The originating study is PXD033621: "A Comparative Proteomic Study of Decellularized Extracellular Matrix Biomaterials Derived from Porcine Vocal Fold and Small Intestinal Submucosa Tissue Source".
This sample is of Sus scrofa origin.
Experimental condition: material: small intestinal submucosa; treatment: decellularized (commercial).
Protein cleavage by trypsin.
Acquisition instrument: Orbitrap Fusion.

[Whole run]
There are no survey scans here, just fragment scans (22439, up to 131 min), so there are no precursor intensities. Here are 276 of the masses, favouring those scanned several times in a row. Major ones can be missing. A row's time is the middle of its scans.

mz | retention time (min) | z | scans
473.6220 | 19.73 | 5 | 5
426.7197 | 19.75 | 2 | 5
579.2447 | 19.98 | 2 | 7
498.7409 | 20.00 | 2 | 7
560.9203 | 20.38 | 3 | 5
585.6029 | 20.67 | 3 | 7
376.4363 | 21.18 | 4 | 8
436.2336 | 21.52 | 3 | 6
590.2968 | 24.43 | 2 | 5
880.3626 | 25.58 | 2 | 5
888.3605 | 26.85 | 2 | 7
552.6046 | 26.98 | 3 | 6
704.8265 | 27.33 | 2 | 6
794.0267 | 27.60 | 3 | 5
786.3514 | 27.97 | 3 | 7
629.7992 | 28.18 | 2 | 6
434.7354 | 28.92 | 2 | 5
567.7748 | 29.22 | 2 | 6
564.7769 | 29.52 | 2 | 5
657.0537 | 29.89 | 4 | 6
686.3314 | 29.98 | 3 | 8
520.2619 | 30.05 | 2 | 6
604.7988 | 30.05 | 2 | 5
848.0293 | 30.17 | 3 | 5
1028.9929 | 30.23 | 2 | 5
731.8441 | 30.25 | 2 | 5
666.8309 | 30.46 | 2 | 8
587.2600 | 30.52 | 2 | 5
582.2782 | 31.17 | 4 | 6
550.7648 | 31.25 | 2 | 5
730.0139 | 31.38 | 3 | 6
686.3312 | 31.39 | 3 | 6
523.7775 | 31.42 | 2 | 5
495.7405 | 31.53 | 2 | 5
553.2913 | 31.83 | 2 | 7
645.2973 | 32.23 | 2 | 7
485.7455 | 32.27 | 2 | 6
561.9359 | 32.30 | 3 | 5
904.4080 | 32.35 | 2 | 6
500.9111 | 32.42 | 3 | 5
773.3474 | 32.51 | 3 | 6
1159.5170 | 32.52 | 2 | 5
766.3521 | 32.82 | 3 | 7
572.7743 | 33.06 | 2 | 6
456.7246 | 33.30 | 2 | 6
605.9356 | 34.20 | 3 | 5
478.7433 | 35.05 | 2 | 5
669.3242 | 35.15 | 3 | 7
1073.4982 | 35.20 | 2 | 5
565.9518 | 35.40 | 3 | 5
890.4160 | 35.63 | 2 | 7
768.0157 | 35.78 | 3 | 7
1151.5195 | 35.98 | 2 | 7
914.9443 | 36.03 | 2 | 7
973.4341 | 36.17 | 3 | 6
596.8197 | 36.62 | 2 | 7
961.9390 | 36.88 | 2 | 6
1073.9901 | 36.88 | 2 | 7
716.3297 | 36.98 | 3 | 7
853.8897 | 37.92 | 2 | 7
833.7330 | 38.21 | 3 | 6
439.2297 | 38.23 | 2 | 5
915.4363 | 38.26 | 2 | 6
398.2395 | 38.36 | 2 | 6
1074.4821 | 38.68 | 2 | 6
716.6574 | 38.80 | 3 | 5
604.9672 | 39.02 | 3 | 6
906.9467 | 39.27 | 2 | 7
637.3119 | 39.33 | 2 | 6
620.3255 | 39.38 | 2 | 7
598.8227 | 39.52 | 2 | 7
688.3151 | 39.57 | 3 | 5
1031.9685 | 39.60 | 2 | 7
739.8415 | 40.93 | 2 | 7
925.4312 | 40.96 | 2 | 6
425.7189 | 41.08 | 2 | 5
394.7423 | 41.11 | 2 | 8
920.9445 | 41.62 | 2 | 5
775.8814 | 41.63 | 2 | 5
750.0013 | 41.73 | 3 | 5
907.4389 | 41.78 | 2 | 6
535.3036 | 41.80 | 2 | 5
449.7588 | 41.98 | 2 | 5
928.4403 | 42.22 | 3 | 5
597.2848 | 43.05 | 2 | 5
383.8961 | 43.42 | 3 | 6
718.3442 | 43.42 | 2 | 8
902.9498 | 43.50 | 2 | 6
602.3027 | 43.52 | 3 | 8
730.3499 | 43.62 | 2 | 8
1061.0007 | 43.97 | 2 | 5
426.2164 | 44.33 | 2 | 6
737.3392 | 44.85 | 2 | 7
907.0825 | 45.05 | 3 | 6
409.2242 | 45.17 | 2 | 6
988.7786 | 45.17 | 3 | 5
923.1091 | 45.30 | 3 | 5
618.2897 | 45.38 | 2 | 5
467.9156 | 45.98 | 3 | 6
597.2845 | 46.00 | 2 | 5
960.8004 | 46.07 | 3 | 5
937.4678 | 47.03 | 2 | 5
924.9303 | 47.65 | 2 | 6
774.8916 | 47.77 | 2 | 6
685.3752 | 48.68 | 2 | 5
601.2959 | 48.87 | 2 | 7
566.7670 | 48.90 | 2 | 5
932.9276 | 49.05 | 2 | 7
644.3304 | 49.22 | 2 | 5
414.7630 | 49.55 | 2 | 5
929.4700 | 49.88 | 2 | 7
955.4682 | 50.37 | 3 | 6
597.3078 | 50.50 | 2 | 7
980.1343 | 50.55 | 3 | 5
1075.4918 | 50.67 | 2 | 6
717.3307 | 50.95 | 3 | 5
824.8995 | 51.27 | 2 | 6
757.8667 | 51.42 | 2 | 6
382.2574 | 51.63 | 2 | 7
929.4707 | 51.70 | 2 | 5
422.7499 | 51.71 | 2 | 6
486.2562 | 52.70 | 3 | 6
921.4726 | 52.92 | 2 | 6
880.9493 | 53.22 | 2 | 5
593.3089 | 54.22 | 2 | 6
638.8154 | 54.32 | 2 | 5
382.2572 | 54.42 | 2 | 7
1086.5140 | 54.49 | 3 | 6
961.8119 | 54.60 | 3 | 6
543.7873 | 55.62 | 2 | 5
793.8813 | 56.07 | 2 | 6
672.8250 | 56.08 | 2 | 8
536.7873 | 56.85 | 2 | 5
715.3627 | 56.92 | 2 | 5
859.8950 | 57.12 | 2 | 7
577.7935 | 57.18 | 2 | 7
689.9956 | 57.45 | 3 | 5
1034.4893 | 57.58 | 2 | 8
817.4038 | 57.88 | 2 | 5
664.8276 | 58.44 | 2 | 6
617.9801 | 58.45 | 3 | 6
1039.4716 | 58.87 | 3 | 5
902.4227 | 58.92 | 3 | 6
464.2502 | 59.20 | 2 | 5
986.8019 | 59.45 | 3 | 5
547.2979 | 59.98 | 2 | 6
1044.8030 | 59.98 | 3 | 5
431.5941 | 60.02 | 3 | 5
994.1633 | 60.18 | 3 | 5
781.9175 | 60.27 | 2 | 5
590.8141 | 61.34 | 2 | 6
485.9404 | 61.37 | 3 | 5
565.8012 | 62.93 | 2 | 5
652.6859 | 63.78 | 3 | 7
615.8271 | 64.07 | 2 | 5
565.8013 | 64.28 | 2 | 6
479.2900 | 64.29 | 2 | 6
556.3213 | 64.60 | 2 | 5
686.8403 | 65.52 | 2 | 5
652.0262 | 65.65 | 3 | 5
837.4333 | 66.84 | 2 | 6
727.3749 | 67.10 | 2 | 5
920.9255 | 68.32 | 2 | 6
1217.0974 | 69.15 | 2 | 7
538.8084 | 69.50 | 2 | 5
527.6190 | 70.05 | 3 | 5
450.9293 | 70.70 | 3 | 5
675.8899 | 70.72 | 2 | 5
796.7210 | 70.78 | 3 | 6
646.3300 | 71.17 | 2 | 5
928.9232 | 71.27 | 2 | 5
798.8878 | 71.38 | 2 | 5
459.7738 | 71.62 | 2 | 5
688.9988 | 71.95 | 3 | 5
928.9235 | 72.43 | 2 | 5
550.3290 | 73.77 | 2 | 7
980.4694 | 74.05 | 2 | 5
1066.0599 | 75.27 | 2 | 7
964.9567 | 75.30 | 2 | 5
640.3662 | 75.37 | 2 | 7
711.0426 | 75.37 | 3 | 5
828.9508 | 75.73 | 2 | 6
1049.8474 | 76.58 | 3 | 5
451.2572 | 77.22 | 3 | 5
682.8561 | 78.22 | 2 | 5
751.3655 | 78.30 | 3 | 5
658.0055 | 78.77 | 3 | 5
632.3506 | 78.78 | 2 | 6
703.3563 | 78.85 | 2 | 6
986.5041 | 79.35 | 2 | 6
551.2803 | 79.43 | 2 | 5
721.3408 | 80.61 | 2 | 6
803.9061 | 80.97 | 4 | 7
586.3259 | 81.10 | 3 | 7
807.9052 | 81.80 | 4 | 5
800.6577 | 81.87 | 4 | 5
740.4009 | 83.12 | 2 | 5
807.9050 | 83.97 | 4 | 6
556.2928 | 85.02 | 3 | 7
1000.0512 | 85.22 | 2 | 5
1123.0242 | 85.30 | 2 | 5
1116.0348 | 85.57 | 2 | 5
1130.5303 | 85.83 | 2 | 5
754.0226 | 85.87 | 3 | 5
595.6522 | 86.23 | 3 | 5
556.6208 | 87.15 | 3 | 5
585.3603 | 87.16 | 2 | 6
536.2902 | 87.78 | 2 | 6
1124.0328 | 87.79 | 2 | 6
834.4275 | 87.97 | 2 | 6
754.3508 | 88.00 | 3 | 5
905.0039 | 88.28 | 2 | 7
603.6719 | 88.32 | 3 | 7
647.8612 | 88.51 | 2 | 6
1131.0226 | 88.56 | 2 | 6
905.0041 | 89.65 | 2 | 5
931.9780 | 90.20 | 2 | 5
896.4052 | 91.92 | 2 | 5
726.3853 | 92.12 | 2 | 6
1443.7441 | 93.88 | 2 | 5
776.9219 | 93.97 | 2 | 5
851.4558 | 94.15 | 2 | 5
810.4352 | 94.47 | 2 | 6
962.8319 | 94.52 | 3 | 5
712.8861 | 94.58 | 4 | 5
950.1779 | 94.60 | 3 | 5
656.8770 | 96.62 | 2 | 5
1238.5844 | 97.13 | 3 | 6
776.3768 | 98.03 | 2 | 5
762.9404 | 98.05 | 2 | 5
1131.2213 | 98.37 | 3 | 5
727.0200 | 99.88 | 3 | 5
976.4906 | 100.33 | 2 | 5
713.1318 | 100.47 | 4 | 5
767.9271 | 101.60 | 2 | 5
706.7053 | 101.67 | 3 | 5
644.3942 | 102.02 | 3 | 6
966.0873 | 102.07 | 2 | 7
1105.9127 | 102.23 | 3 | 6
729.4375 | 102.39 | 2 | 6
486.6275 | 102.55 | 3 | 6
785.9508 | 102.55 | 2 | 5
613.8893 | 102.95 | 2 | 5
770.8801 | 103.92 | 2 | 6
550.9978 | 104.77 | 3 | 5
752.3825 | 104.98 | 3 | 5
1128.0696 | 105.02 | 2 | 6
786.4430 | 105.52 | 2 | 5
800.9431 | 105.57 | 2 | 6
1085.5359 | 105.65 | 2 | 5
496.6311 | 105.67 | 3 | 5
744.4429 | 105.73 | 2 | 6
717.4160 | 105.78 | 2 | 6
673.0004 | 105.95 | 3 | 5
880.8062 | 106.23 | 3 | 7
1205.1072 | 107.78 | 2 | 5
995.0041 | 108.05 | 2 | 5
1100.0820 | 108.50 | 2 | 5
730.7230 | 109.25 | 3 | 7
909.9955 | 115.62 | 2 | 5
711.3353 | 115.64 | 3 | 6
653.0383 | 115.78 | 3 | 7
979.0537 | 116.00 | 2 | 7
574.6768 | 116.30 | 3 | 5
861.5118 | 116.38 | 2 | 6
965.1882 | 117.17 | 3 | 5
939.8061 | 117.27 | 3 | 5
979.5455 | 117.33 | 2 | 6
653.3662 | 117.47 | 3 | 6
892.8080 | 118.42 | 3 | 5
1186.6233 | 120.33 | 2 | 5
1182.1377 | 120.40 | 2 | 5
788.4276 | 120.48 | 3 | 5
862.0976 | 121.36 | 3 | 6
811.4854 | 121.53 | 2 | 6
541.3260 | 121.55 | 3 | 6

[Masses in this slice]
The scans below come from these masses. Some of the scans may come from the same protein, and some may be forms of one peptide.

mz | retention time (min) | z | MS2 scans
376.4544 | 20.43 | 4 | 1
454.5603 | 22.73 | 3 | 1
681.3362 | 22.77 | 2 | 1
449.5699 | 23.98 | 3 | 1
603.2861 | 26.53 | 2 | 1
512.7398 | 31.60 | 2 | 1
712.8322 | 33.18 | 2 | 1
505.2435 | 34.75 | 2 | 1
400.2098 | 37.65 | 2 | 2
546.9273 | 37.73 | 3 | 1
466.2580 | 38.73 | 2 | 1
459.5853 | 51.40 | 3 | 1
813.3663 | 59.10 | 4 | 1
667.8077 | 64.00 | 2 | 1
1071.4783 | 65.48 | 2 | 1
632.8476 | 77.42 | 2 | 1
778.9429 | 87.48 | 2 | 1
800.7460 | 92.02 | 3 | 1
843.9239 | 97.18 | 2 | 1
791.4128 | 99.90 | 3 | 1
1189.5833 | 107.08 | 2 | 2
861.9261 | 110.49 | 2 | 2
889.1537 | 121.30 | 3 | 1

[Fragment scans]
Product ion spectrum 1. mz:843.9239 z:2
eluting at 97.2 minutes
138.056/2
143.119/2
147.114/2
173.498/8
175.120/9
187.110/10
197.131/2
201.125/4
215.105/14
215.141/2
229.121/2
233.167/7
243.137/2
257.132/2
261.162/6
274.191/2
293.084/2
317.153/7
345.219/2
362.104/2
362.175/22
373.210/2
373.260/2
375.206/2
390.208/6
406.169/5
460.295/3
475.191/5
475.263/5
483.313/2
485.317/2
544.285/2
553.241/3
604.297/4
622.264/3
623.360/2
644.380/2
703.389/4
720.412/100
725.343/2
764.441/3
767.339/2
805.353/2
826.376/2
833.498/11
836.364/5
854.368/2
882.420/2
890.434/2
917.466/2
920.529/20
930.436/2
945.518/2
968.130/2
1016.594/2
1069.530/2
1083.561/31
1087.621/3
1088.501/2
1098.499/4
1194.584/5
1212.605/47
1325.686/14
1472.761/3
Peak labels:
y1	175.12
y2	274.19
y3	373.26
y4	460.30
y5	623.36
y6	720.41
y7	833.50
y8	920.53
y9	1083.56
y10	1212.61
y11	1325.69
y12	1472.76
b2	215.11
b3	362.18
b4	475.26
b6	767.34
b7	854.37
y6-NH3	703.39
y10-H2O	1194.58
b7-H2O	836.36
a2	187.11
a7	826.38
SI internal	201.13
LE-CO internal	215.14
FL-CO internal	233.17
LE internal	243.14
FL internal	261.16
EM(+31.99) internal	293.08
FLE internal	390.21
LEM(+31.99) internal	406.17
FLEM(+31.99) internal	553.24
Candidate sequences:
* DVFLEM(+31.99)SIPYSVVR | probable
From: Complement component C5 (Q6VPV1)

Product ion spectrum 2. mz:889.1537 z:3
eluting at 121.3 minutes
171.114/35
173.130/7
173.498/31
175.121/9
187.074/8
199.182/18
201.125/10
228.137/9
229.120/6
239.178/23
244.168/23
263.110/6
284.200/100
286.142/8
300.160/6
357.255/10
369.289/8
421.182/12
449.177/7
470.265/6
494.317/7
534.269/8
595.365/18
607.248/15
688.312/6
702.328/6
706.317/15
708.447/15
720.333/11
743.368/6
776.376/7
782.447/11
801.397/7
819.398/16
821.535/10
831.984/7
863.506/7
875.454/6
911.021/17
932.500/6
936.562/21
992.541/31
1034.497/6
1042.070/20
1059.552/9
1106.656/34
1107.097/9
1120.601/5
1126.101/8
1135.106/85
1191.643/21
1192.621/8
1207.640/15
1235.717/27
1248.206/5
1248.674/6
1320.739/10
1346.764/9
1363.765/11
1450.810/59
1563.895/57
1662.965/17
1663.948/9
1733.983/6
Peak labels:
y2	244.17
y3	357.26
y4	494.32
y5	595.37
y6	708.45
y7	821.54
y8	936.56
y10	1106.66
y11	1235.72
y12	1363.77
y13	1450.81
y14	1563.90
y14++	782.45
y15	1662.97
y15++	831.98
y16	1733.98
y17++	911.02
y18++	992.54
y19++	1042.07
y21++	1135.11
y22++	1191.64
y23++	1248.21
b2	171.11
b3	284.20
b9	932.50
y12-NH3	1346.76
y21-H2O++	1126.10
LS-CO internal	173.13
GE internal	187.07
LS internal	201.13
EV internal	229.12
VM(+31.99) internal	263.11
GEV internal	286.14
IGE internal	300.16
VM(+31.99)SA internal	421.18
GEVM(+31.99) internal	449.18
Candidate sequences:
* GLLIGEVM(+31.99)SAVLSQEGIDILTHLPK | probable
From: Complement component C5 (Q6VPV1)

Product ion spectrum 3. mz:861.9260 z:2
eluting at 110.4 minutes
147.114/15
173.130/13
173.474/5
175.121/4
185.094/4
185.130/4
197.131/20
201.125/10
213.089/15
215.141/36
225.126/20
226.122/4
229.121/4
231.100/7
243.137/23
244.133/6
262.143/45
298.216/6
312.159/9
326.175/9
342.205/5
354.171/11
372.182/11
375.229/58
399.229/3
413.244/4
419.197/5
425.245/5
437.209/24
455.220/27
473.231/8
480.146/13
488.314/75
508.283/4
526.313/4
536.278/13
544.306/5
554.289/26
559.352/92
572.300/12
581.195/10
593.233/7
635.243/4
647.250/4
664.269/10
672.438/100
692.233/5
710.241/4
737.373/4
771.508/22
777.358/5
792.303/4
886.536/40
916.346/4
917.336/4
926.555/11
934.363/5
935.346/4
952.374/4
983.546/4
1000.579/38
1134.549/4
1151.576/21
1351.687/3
Peak labels:
y1	147.11
y2	262.14
y3	375.23
y4	488.31
y5	559.35
y6	672.44
y7	771.51
y8	886.54
y9	1000.58
y10	1151.58
y12	1351.69
b2	243.14
b3	372.18
b4	473.23
b5	572.30
b8	952.37
y2-H2O	244.13
y9-NH3	983.55
y10-NH3	1134.55
b2-H2O	225.13
b3-H2O	354.17
b4-H2O	455.22
b5-H2O	554.29
b8-H2O	934.36
b8-NH3	935.35
a2	215.14
a5	544.31
TV-CO internal	173.13
LA internal	185.13
TV internal	201.13
ET-H2O internal	213.09
LD internal	229.12
ET internal	231.10
LAL internal	298.22
LLD internal	342.21
DVLA internal	399.23
ALLD internal	413.24
VC(+47.98)ND internal	480.15
Candidate sequences:
* ELETVC(+47.98)NDVLALLDK | probable
From: Tyrosine 3-monooxygenase/tryptophan 5-monooxygenase activation protein eta (YWHAH, A0A4X1V4V6)

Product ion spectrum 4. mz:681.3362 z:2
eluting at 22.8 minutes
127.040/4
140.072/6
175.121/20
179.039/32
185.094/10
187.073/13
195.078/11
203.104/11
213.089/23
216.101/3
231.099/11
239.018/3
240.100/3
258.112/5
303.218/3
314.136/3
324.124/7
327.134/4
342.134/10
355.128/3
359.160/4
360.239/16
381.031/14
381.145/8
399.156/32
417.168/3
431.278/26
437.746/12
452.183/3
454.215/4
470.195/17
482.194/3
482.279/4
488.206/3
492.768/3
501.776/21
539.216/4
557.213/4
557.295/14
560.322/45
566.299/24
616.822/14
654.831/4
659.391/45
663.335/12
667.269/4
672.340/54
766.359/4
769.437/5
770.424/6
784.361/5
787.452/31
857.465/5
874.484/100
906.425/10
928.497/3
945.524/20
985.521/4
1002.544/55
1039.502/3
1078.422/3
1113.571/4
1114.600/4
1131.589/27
Peak labels:
y1	175.12
y2	303.22
y3	360.24
y4	431.28
y5	560.32
y6	659.39
y7	787.45
y8	874.48
y8++	437.75
y9	945.52
y10	1002.54
y10++	501.78
y11	1131.59
y11++	566.30
y12++	616.82
b2	231.10
b4	417.17
b5	488.21
y7-H2O	769.44
y7-NH3	770.42
y8-NH3	857.47
y9-NH3	928.50
y10-NH3	985.52
y10-H2O++	492.77
y11-H2O	1113.57
y11-H2O++	557.30
b2-H2O	213.09
b3-H2O	342.13
b4-H2O	399.16
b5-H2O	470.20
b8-H2O	784.36
a2	203.10
precursor-H2O++	672.34
EG internal	187.07
SQ internal	216.10
EGA-H2O internal	240.10
EGA internal	258.11
TEGA internal	359.16
Candidate sequences:
* ETEGASQVEAGKR | confident
From: Caldesmon 1 (CALD1, A0A8D0S0Y4)

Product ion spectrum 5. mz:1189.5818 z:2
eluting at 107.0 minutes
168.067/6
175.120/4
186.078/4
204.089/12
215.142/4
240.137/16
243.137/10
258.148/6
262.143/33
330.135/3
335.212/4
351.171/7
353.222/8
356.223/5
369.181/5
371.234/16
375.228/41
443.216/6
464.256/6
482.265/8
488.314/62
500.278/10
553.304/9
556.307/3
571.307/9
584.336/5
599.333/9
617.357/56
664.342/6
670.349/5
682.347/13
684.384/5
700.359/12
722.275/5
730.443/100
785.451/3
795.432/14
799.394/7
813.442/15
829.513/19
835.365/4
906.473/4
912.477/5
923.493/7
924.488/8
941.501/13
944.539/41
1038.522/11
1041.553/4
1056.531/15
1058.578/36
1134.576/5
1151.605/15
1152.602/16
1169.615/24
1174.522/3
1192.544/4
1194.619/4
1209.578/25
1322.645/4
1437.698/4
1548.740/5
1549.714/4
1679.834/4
Peak labels:
y2	262.14
y3	375.23
y4	488.31
y5	617.36
y6	730.44
y7	829.51
y8	944.54
y9	1058.58
y10	1209.58
y12	1437.70
b2	258.15
b3	371.23
b4	500.28
b6	700.36
b7	813.44
b8	941.50
b9	1056.53
b10	1169.62
y9-NH3	1041.55
y10-NH3	1192.54
y13-NH3	1548.74
b2-H2O	240.14
b3-H2O	353.22
b4-H2O	482.27
b5-H2O	553.30
b6-H2O	682.35
b7-H2O	795.43
b8-H2O	923.49
b8-NH3	924.49
b9-H2O	1038.52
b10-H2O	1151.61
b10-NH3	1152.60
a7	785.45
IE-CO internal	215.14
IE internal	243.14
EAE internal	330.14
LEL internal	356.22
IEAE internal	443.22
Candidate sequences:
* EKIEAELQDIC(+47.98)NDVLELLDK | probable
From: 14-3-3 protein beta/alpha (A0A480LG53)

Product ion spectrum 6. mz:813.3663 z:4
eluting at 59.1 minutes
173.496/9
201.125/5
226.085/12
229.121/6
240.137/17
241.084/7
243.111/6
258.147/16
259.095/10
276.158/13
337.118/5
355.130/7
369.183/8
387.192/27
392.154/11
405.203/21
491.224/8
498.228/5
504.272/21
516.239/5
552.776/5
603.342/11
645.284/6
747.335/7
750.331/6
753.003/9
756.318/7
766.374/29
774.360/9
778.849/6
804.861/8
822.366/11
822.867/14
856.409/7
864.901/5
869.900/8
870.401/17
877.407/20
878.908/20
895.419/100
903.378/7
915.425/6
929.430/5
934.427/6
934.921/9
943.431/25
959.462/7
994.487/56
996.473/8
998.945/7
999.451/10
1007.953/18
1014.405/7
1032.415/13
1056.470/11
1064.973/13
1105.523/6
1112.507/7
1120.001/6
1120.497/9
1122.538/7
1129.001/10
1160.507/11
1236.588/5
Peak labels:
y2	276.16
y3	405.20
y4	504.27
y5	603.34
y6	766.37
y7	895.42
y8	994.49
y9	1122.54
y10	1236.59
b2	258.15
b3	387.19
b4	516.24
b5	645.28
b8	1032.42
b9	1160.51
b12++	750.33
b13++	778.85
b14++	822.37
b15++	878.91
b16++	943.43
b17++	1007.95
b18++	1064.97
b19++	1129.00
b19+++	753.00
y7-H2O	877.41
y9-NH3	1105.52
y9-H2O++	552.78
b2-H2O	240.14
b3-H2O	369.18
b4-H2O	498.23
b6-H2O	756.32
b8-H2O	1014.41
b15-H2O++	869.90
b15-NH3++	870.40
b16-H2O++	934.43
b16-NH3++	934.92
b17-H2O++	998.95
b19-H2O++	1120.00
b19-NH3++	1120.50
SI internal	201.13
VE internal	229.12
EE-H2O internal	241.08
NQ internal	243.11
EE internal	259.10
VEM(+31.99) internal	392.15
VEM(+31.99)V internal	491.22
b14++ iso1	822.87
b17-H2O++ iso1	999.45
Candidate sequences:
* EKEEEEEEKPNQGSIEENQVEM(+31.99)VVEEK | probable
From: Caldesmon 1 (CALD1, A0A8D0S0Y4)

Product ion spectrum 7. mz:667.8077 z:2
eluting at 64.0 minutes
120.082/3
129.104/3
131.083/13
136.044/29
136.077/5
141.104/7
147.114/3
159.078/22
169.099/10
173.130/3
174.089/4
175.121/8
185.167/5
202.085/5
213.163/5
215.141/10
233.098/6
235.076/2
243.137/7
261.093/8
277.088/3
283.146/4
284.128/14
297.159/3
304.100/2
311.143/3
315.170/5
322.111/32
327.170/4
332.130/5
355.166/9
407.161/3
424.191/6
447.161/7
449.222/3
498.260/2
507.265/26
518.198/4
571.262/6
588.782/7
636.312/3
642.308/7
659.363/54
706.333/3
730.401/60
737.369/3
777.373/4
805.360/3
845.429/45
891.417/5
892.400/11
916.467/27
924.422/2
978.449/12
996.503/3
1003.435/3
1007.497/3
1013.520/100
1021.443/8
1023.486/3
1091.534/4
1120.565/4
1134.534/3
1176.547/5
Peak labels:
y1	175.12
y3	449.22
y5	659.36
y6	730.40
y7	845.43
y8	916.47
y9	1013.52
y9++	507.27
y10	1176.55
y10++	588.78
b2	159.08
b3	322.11
y9-NH3	996.50
y9-H2O++	498.26
b3-H2O	304.10
a2	131.08
PA-CO internal	141.10
PA internal	169.10
M(+31.99)P-CO internal	233.10
AM(+31.99) internal	235.08
M(+31.99)P internal	261.09
PAD internal	284.13
AM(+31.99)P internal	332.13
PADA internal	355.17
M(+31.99)PAD internal	447.16
Candidate sequences:
* SAM(+31.99)PADAPLC(+58.01)LR | probable
From: Fibromodulin (FMOD, A0A8D1W6S0)

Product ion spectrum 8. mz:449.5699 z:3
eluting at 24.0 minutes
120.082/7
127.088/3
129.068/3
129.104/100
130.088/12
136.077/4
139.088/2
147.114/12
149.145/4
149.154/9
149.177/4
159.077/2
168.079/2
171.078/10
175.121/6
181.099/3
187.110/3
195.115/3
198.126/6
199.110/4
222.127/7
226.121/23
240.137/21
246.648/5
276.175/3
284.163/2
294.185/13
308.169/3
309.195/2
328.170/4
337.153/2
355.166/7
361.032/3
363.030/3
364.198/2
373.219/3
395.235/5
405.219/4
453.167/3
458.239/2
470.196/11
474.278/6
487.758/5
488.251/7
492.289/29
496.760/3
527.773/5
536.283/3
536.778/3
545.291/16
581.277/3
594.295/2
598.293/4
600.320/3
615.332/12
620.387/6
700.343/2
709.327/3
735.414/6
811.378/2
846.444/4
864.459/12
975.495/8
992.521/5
Peak labels:
y1	147.11
y2	294.19
y3	395.24
y4	492.29
y4++	246.65
y5	620.39
y6	735.41
y7	864.46
y8	992.52
y8++	496.76
y9++	545.29
y1-H2O	129.10
y1-NH3	130.09
y2-H2O	276.18
y4-H2O	474.28
y7-H2O	846.44
y8-NH3	975.50
y8-H2O++	487.76
y8-NH3++	488.25
y9-H2O++	536.28
y9-NH3++	536.78
b2-H2O	240.14
b5-H2O	594.30
b6-H2O	709.33
b6-H2O++	355.17
PT-H2O internal	181.10
PQ-CO internal	198.13
PT internal	199.11
PQ internal	226.12
PQED internal	470.20
PQEDK internal	598.29
immonium F	120.08
Candidate sequences:
* EKPQEDKPTFK | confident
From: Caldesmon 1 (CALD1, A0A8D0S0Y4)

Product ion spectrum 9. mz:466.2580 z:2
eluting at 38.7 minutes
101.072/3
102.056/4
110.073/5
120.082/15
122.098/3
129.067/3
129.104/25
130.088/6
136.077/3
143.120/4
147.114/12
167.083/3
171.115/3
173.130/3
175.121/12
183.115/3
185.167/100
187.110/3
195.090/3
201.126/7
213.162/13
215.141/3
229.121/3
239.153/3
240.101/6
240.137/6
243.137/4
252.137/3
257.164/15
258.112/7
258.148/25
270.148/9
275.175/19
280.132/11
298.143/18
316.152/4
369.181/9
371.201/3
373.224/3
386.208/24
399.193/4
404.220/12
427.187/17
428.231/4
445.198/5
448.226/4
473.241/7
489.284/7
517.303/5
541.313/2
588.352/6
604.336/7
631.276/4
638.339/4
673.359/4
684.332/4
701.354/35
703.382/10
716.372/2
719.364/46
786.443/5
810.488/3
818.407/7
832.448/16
Peak labels:
y1	147.11
y2	275.18
y3	404.22
y4	517.30
y5	604.34
y6	719.36
y7	832.45
b2	213.16
y1-H2O	129.10
y1-NH3	130.09
y2-H2O	257.16
y2-NH3	258.15
y3-H2O	386.21
y6-H2O	701.35
a2	185.17
SI-CO internal	173.13
SI-H2O internal	183.12
SI internal	201.13
IE-CO internal	215.14
IS(+27.99) internal	229.12
EQ-H2O internal	240.10
IE internal	243.14
EQ internal	258.11
IS(+27.99)S-H2O internal	298.14
IS(+27.99)S internal	316.15
S(+27.99)SIE internal	445.20
immonium Q	101.07
immonium E	102.06
Candidate sequences:
* VIS(+27.99)SIEQK | probable
From: Tyrosine 3-monooxygenase/tryptophan 5-monooxygenase activation protein eta (YWHAH, A0A4X1V4V6)

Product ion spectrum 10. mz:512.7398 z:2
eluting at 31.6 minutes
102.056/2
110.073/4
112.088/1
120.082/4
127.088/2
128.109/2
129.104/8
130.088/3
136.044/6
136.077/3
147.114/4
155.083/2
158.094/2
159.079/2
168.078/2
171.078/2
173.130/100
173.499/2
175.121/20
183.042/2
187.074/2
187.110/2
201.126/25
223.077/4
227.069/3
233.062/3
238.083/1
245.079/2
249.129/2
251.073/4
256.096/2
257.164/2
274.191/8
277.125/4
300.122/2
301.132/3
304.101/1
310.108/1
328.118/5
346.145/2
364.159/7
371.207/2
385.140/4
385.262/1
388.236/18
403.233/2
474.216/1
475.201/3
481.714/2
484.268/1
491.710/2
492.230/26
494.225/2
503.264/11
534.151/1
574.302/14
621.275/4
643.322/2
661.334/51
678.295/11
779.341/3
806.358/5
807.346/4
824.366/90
Peak labels:
y1	175.12
y2	274.19
y3	388.24
y4	503.26
y5	574.30
y6	661.33
y7	824.37
b2	201.13
b3	364.16
y1-NH3	158.09
y2-NH3	257.16
y3-NH3	371.21
y6-H2O	643.32
y7-H2O	806.36
y7-NH3	807.35
b3-H2O	346.15
a2	173.13
SA internal	159.08
AD internal	187.07
M(+31.99)S-CO internal	223.08
M(+31.99)S-H2O internal	233.06
LM(+31.99)-CO internal	249.13
M(+31.99)S internal	251.07
LM(+31.99) internal	277.13
immonium R-NH3	112.09
Candidate sequences:
* SLM(+31.99)SADNVR | probable
From: ATP-dependent RNA helicase DHX15 (DHX15, A0A8D0X618)

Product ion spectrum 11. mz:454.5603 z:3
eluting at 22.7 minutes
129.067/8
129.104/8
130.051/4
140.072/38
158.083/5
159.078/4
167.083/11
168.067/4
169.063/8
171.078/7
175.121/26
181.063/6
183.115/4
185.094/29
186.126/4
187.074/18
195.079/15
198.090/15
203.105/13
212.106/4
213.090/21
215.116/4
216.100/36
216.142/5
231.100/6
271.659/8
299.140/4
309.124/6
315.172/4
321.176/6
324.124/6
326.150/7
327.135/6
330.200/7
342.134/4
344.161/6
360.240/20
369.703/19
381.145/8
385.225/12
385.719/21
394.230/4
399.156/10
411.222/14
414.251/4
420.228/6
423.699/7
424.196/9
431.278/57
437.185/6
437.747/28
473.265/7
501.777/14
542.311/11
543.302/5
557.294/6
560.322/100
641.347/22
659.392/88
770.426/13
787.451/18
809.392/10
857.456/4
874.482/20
Same neutral mass as scan 4, at another charge and at about the same time. Recurring here: that scan's y3, y4, y5, y6, y7, y8, y8++ and y10++.
Peak labels:
y1	175.12
y3	360.24
y4	431.28
y4++	216.14
y5	560.32
y6	659.39
y6++	330.20
y7	787.45
y7++	394.23
y8	874.48
y8++	437.75
y9++	473.27
y10++	501.78
b2	231.10
y4-NH3	414.25
y5-H2O	542.31
y5-H2O++	271.66
y7-NH3	770.43
y7-H2O++	385.23
y7-NH3++	385.72
y8-NH3	857.46
y11-H2O++	557.29
b2-H2O	213.09
b3-H2O	342.13
b4-H2O	399.16
a2	203.11
GA internal	129.07
AS internal	159.08
EG-H2O internal	169.06
GK internal	186.13
EG internal	187.07
SQ-H2O internal	198.09
SQ internal	216.10
SQV internal	315.17
GASQ internal	344.16
Candidate sequences:
* ETEGASQVEAGKR | confident
From: Caldesmon 1 (CALD1, A0A8D0S0Y4)

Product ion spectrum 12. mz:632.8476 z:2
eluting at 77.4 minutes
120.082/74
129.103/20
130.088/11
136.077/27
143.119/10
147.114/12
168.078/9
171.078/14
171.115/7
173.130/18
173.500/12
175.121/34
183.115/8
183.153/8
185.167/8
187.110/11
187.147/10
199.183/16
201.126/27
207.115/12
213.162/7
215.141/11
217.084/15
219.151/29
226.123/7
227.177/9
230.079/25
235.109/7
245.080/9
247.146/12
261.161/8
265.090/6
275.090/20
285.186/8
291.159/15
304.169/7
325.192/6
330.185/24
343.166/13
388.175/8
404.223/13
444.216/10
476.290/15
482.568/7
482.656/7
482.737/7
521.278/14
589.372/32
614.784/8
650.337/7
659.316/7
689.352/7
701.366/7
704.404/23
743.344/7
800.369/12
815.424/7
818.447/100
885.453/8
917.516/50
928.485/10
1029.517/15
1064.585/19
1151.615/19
Peak labels:
y1	175.12
y4	476.29
y5	589.37
y6	704.40
y7	818.45
y8	917.52
y9	1064.59
y10	1151.62
b2	201.13
b2-H2O	183.12
b3-H2O	330.19
b6-NH3	659.32
a2	173.13
LT-CO internal	187.15
SF-CO internal	207.12
LT internal	215.14
FV-CO internal	219.15
ND internal	230.08
SF internal	235.11
FV internal	247.15
NDL internal	343.17
NDLT internal	444.22
immonium F	120.08
Candidate sequences:
* LSFVNDLTVTR | confident
From: Adipocyte plasma membrane-associated protein (APMAP, A0A287A6K7)

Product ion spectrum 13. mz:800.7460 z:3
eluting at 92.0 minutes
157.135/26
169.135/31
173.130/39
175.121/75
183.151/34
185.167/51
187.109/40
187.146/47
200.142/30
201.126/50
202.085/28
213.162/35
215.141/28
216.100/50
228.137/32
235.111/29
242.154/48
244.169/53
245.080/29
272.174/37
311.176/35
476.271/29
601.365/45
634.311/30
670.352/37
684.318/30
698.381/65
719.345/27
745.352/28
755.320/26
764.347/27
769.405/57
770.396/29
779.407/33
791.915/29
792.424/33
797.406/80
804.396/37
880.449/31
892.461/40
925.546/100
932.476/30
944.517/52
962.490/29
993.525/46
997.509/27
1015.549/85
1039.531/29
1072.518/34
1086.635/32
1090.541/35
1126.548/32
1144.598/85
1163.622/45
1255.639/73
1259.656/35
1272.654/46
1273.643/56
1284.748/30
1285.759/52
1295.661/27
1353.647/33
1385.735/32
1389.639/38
Peak labels:
y2	244.17
y6	698.38
y7	769.41
y8	932.48
y10	1090.54
b2	228.14
b6	684.32
b7	797.41
b9	993.53
b11	1163.62
y10-H2O	1072.52
b7-H2O	779.41
a2	200.14
Candidate sequences:
* LNDGHFIPVLGFGTYAPEEVPK | probable
From: Aldo-keto reductase family 1 member C1 (A0A480W2D6)

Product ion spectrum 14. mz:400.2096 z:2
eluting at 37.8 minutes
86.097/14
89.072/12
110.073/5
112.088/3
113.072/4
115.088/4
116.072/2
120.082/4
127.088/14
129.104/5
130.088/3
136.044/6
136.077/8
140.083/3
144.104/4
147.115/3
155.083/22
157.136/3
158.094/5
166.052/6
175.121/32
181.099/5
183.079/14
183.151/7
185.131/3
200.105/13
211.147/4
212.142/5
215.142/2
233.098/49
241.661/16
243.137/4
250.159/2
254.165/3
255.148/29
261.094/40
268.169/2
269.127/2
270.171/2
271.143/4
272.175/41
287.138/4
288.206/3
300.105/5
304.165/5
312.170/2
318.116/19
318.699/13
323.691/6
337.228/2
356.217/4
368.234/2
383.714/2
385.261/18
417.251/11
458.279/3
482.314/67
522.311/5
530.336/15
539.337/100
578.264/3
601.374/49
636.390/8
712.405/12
Peak labels:
y1	175.12
y2	272.18
y3	385.26
y4	482.31
y4++	241.66
y5	539.34
y5++	270.17
y6	636.39
y6++	318.70
b2	261.09
b3	318.12
y1-NH3	158.09
y2-H2O	254.17
y2-NH3	255.15
y3-NH3	368.23
y5-NH3	522.31
b3-H2O	300.11
a1	136.04
a2	233.10
PG-CO internal	127.09
PG internal	155.08
PL-CO internal	183.15
PL internal	211.15
GPL internal	268.17
immonium L/I	86.10
immonium R-NH3	112.09
Candidate sequences:
* M(+31.99)PGPLPR | probable
From: Fibromodulin (FMOD, A0A8D1W6S0)

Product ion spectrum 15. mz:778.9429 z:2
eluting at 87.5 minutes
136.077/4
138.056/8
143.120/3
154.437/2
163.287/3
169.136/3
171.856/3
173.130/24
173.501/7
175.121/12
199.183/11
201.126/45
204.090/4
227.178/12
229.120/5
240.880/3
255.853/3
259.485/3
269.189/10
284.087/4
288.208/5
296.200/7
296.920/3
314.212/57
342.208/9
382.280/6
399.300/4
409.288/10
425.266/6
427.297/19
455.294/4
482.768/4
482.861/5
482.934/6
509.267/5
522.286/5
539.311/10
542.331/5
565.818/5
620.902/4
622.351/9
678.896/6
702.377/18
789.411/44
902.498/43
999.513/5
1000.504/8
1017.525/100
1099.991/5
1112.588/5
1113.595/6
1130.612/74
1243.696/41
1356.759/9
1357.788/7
Peak labels:
y1	175.12
y2	288.21
y3	425.27
y4	539.31
y5	702.38
y6	789.41
y7	902.50
y8	1017.53
y8++	509.27
y9	1130.61
y10	1243.70
y10++	622.35
y11++	678.90
b2	201.13
b3	314.21
b4	427.30
y4-NH3	522.29
y8-H2O	999.51
y8-NH3	1000.50
y9-NH3	1113.60
b3-H2O	296.20
b4-H2O	409.29
a2	173.13
a4	399.30
LI-CO internal	199.18
LI internal	227.18
LD internal	229.12
LLD internal	342.21
ILLD internal	455.29
immonium Y	136.08
Candidate sequences:
* SLILLDLSYNHLR | confident
From: Fibromodulin (FMOD, A0A8D1W6S0)

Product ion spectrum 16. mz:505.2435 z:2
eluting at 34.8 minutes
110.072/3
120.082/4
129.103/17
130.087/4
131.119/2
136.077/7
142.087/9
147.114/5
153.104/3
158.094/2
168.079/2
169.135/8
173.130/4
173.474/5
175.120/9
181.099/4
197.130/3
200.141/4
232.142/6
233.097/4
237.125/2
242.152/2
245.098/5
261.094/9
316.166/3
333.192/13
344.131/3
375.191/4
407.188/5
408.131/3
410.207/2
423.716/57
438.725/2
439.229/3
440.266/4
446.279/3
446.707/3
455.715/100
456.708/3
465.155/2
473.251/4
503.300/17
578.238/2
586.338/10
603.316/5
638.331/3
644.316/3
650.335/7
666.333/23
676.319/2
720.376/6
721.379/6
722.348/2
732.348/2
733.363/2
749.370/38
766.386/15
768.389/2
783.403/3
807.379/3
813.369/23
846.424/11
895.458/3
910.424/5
Peak labels:
y1	175.12
y2	232.14
y3	333.19
y4	446.28
y5	503.30
y6	650.34
y7	813.37
y7++	407.19
y8	910.42
y8++	455.72
b2	197.13
y1-NH3	158.09
y3-NH3	316.17
y6-CH4SO	586.34
y7-CH4SO	749.37
y7-CH4SO++	375.19
y8-CH4SO	846.42
y8-CH4SO++	423.72
y8-H2O++	446.71
a2	169.14
precursor-CH4SO++	473.25
PM(+31.99)M(+15.99) internal	408.13
PM(+31.99)M(+15.99)G internal	465.16
PM(+31.99)M(+15.99)GI internal	578.24
Candidate sequences:
* VPM(+31.99)M(+15.99)GITGR | probable
From: Serpin domain-containing protein (A0A8D0PGG6)

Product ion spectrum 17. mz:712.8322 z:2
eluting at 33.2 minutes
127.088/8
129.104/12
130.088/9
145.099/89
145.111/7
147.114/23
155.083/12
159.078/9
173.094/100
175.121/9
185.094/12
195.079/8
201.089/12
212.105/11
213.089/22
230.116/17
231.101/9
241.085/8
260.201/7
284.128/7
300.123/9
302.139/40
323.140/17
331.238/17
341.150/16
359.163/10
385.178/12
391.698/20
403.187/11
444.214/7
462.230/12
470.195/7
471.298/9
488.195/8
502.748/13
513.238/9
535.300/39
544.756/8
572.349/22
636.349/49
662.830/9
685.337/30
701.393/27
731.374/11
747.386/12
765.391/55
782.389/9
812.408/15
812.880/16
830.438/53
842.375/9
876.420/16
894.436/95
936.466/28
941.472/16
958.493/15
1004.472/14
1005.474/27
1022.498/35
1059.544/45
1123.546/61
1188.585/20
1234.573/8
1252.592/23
Peak labels:
y1	147.11
y2	260.20
y3	331.24
y5	535.30
y6	636.35
y7	765.39
y8	894.44
y9	1022.50
y10	1123.55
y11	1252.59
b2	173.09
b3	302.14
b4	403.19
y1-H2O	129.10
y1-NH3	130.09
y5-CH4SO	471.30
y6-CH4SO	572.35
y7-CH4SO	701.39
y7-H2O	747.39
y8-CH4SO	830.44
y8-H2O	876.42
y9-CH4SO	958.49
y9-NH3	1005.47
y9-H2O++	502.75
y10-CH4SO	1059.54
y11-CH4SO	1188.59
y11-H2O	1234.57
b2-H2O	155.08
b3-H2O	284.13
b4-H2O	385.18
b5-H2O	513.24
a2	145.10
TG internal	159.08
AE internal	201.09
TQ-H2O internal	212.11
ET-H2O internal	213.09
TQ internal	230.12
ET internal	231.10
ETQ-H2O internal	341.15
ETQ internal	359.16
Candidate sequences:
* TAETQEETGM(+15.99)ALK | confident
From: Caldesmon 1 (CALD1, A0A8D0S0Y4)

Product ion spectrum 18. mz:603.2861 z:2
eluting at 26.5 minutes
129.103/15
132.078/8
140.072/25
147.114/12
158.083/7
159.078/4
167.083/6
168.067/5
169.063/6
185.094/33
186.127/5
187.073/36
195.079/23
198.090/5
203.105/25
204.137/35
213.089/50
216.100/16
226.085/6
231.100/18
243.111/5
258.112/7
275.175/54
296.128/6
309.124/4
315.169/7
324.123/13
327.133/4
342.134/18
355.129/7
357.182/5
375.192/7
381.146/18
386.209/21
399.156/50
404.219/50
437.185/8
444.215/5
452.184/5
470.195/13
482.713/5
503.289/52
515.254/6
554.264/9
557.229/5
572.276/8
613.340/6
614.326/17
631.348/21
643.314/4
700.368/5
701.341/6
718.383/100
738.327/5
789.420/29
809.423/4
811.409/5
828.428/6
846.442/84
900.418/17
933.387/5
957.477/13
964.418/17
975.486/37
Against scan 4, this peptide measures about 156.10 Da lighter. Recurring here: that scan's b2. Shifted by that mass: scan 4's y2 to 147.11 (y1 here), y3 to 204.14 (y2 here), y4 to 275.18 (y3 here), y5 to 404.22 (y4 here), y6 to 503.29 (y5 here).
Peak labels:
y1	147.11
y2	204.14
y3	275.18
y4	404.22
y5	503.29
y6	631.35
y7	718.38
y8	789.42
y9	846.44
y10	975.49
b2	231.10
y1-H2O	129.10
y2-H2O	186.13
y4-H2O	386.21
y6-H2O	613.34
y6-NH3	614.33
y7-H2O	700.37
y9-H2O	828.43
y10-H2O	957.48
b2-H2O	213.09
b3-H2O	342.13
b4-H2O	399.16
b5-H2O	470.20
b6-H2O	557.23
a2	203.11
AS internal	159.08
EG-H2O internal	169.06
EG internal	187.07
SQ-H2O internal	198.09
SQ internal	216.10
EGA internal	258.11
SQV internal	315.17
QVE internal	357.18
SQVE internal	444.22
Candidate sequences:
* ETEGASQVEAGK | confident
From: Caldesmon 1 (CALD1, A0A8D0S0Y4)

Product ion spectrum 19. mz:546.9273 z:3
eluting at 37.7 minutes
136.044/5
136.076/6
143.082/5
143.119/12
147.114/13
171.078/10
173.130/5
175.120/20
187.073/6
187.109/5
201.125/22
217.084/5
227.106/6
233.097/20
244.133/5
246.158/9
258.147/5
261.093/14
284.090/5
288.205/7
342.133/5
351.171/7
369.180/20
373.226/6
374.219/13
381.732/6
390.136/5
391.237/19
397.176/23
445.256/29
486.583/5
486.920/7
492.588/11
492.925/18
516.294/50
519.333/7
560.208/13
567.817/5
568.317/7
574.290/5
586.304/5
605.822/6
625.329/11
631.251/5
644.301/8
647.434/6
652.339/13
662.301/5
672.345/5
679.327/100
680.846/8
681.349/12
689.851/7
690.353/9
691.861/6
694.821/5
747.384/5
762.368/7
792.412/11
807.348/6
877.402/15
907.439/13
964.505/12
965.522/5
Peak labels:
y1	147.11
y3	391.24
y4	519.33
y5	647.43
y6++	381.73
y10++	567.82
y11++	625.33
y12++	689.85
y13+++	492.59
b2	261.09
b3	390.14
y3-H2O	373.23
y12-H2O++	680.85
a1	136.04
a2	233.10
y13+++ iso1	492.93
y10++ iso1	568.32
y12-H2O++ iso1	681.35
y12++ iso1	690.35
Candidate sequences:
* M(+31.99)PEDGLSDDKKPFK | probable
From: Caldesmon 1 (CALD1, A0A8D0S0Y4)

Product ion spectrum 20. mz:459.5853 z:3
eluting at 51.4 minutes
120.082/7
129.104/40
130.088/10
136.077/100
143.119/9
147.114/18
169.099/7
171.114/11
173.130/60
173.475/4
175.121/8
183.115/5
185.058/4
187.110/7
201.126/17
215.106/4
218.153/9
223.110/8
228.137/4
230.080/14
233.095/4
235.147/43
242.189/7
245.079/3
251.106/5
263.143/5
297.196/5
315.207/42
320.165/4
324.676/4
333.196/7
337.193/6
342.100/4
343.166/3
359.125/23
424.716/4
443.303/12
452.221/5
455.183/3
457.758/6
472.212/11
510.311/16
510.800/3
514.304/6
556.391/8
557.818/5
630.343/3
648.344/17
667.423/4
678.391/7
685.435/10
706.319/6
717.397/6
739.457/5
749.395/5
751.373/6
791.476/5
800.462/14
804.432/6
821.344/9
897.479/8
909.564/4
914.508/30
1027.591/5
Peak labels:
y1	147.11
y2	218.15
y3	315.21
y4	443.30
y5	556.39
y6	685.44
y7	800.46
y8	914.51
y8++	457.76
y9	1027.59
y9++	514.30
y10++	557.82
b2	263.14
y1-H2O	129.10
y1-NH3	130.09
y2-NH3	201.13
y3-H2O	297.20
y6-H2O	667.42
y8-NH3	897.48
y11-H2O++	630.34
a2	235.15
PA internal	169.10
YS-CO internal	223.11
LN internal	228.14
ND internal	230.08
YS-H2O internal	233.10
LK internal	242.19
DE internal	245.08
YS internal	251.11
LND internal	343.17
NDE internal	359.13
LNDE internal	472.21
immonium Y	136.08
Candidate sequences:
* VYSLNDELKPAK | confident
From: Complement component C5 (Q6VPV1)

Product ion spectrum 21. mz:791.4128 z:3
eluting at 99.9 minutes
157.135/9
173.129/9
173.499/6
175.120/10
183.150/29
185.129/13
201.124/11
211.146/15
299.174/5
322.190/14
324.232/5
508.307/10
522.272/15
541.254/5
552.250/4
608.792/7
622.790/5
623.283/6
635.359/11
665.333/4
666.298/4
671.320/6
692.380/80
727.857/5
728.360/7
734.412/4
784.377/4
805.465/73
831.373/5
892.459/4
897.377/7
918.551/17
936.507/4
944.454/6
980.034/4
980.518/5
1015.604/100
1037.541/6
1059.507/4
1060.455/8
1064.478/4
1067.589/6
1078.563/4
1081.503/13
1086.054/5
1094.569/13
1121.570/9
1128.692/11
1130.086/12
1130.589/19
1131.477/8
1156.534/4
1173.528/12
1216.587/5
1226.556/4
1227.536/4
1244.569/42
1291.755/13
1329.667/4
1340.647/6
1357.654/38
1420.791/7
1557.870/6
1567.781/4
Peak labels:
y1	175.12
y2	322.19
y4	522.27
y5	635.36
y6	692.38
y7	805.47
y8	918.55
y9	1015.60
y9++	508.31
y10	1128.69
y11	1291.76
y12	1420.79
y13	1557.87
y16++	936.51
y17++	980.03
y18++	1037.54
y19++	1094.57
y20++	1130.09
b2	185.13
b3	299.17
b10	1081.50
b10++	541.25
b11	1244.57
b11++	622.79
b12	1357.65
b13++	727.86
b14	1567.78
y19-NH3++	1086.05
y20-NH3++	1121.57
b10-NH3	1064.48
b11-H2O	1226.56
b11-NH3	1227.54
a2	157.14
SL-CO internal	173.13
LP-CO internal	183.15
SL internal	201.12
LP internal	211.15
LPI internal	324.23
b13++ iso1	728.36
y20++ iso1	1130.59
Candidate sequences:
* IANDSSLNHEYLPILGLAEFR | confident
From: Aspartate aminotransferase, cytoplasmic (GOT1, P00503)

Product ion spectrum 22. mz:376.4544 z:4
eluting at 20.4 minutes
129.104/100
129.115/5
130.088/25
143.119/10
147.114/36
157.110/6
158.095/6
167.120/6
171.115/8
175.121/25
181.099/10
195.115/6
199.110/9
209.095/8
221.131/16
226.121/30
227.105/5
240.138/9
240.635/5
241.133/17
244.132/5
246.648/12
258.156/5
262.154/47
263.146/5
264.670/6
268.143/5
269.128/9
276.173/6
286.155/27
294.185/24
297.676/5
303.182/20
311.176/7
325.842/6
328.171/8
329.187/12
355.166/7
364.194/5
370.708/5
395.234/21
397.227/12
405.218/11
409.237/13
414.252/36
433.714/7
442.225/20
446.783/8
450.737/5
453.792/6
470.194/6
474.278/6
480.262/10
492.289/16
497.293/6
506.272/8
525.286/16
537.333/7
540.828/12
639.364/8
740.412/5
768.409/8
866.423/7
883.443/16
Compared with scan 8, the neutral mass is about 156.10 Da heavier. Shared peaks include scan 8's y1, y2, y3, y4 and y4++.
Peak labels:
y1	147.11
y2	294.19
y3	395.23
y4	492.29
y4++	246.65
b2	286.16
b3	414.25
b5	639.36
b6	768.41
b7	883.44
b7++	442.23
b8++	506.27
y1-H2O	129.10
y1-NH3	130.09
y2-H2O	276.17
y4-H2O	474.28
b2-H2O	268.14
b2-NH3	269.13
b3-NH3	397.23
b7-NH3++	433.71
a1	129.12
a2	258.16
a6	740.41
PQE internal	355.17
PQED internal	470.19
Candidate sequences:
* REKPQEDKPTFK | confident
From: Caldesmon 1 (CALD1, A0A8D0S0Y4)

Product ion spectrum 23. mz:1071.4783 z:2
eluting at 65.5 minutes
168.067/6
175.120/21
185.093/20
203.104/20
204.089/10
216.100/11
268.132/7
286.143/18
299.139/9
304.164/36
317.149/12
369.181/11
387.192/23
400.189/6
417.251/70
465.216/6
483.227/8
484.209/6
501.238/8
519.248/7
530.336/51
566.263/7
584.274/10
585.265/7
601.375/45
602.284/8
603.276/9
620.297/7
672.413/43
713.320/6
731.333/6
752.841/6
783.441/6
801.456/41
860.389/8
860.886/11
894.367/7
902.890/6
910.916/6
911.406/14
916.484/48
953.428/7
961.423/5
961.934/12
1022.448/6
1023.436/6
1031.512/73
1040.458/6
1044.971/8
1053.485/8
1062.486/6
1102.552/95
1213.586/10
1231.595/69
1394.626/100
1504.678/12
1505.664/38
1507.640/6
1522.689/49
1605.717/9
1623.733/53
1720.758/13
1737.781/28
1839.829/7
Peak labels:
y1	175.12
y2	304.16
y3	417.25
y4	530.34
y5	601.38
y6	672.41
y7	801.46
y8	916.48
y9	1031.51
y10	1102.55
y11	1231.60
y12	1394.63
y13	1522.69
y14	1623.73
y15	1737.78
b2	203.10
b5	519.25
b6	620.30
y7-H2O	783.44
y11-H2O	1213.59
y13-H2O	1504.68
y13-NH3	1505.66
y13-H2O++	752.84
y14-H2O	1605.72
y15-NH3	1720.76
y15-H2O++	860.39
y15-NH3++	860.89
y16-H2O++	910.92
y16-NH3++	911.41
y17-NH3++	961.93
b2-H2O	185.09
b3-H2O	286.14
b4-H2O	387.19
b5-H2O	501.24
b6-H2O	602.28
b7-NH3	731.33
b8-NH3	894.37
precursor-H2O++	1062.49
TN internal	216.10
TTN-H2O internal	299.14
TTN internal	317.15
Candidate sequences:
* TTTTNTQM(+31.99)EADDEAALLER | probable
From: Caldesmon 1 (CALD1, A0A8D0S0Y4)

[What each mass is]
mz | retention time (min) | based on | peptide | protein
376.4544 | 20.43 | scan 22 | REKPQEDKPTFK | CALD1
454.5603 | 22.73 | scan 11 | ETEGASQVEAGKR | CALD1
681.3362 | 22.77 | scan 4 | ETEGASQVEAGKR | CALD1
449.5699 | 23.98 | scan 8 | EKPQEDKPTFK | CALD1
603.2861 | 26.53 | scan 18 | ETEGASQVEAGK | CALD1
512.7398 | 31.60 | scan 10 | SLM(+31.99)SADNVR | DHX15
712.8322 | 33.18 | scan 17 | TAETQEETGM(+15.99)ALK | CALD1
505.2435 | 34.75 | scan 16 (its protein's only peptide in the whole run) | VPM(+31.99)M(+15.99)GITGR | Serpin domain-containing protein (A0A8D0PGG6) (rests on one peptide)
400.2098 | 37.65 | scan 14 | M(+31.99)PGPLPR | FMOD
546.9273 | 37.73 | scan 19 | M(+31.99)PEDGLSDDKKPFK | CALD1
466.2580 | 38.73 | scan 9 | VIS(+27.99)SIEQK | YWHAH
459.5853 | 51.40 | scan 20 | VYSLNDELKPAK | Complement component C5 (Q6VPV1)
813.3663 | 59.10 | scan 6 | EKEEEEEEKPNQGSIEENQVEM(+31.99)VVEEK | CALD1
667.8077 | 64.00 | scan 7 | SAM(+31.99)PADAPLC(+58.01)LR | FMOD
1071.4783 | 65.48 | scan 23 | TTTTNTQM(+31.99)EADDEAALLER | CALD1
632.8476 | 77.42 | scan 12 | LSFVNDLTVTR | APMAP
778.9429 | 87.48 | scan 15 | SLILLDLSYNHLR | FMOD
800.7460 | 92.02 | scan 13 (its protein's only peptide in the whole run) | LNDGHFIPVLGFGTYAPEEVPK | Aldo-keto reductase family 1 member C1 (A0A480W2D6) (rests on one peptide)
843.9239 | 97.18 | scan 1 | DVFLEM(+31.99)SIPYSVVR | Complement component C5 (Q6VPV1)
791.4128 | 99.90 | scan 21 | IANDSSLNHEYLPILGLAEFR | GOT1
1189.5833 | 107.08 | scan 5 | EKIEAELQDIC(+47.98)NDVLELLDK | 14-3-3 protein beta/alpha (A0A480LG53)
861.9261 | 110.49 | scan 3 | ELETVC(+47.98)NDVLALLDK | YWHAH
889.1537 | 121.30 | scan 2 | GLLIGEVM(+31.99)SAVLSQEGIDILTHLPK | Complement component C5 (Q6VPV1)

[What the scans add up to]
- Scans 1, 2 and 20: 3 peptides of Complement component C5 (Q6VPV1). These scans cover residues 145-156, 822-835 and 981-1005 of its 1677 residues.
- Scans 3 and 9: 2 peptides of Tyrosine 3-monooxygenase/tryptophan 5-monooxygenase activation protein eta (YWHAH, A0A4X1V4V6). These scans cover residues 62-69 and 92-106 of its 246 residues.
- Scans 4, 6, 8, 11, 17, 18, 19, 22 and 23: 8 peptides of Caldesmon 1 (CALD1, A0A8D0S0Y4). These scans cover residues 151-169, 259-298, 528-539, 602-614 and 701-714 of its 871 residues.
- Scans 7, 14 and 15: 3 peptides of Fibromodulin (FMOD, A0A8D1W6S0). These scans cover residues 170-176, 224-236 and 358-369 of its 376 residues.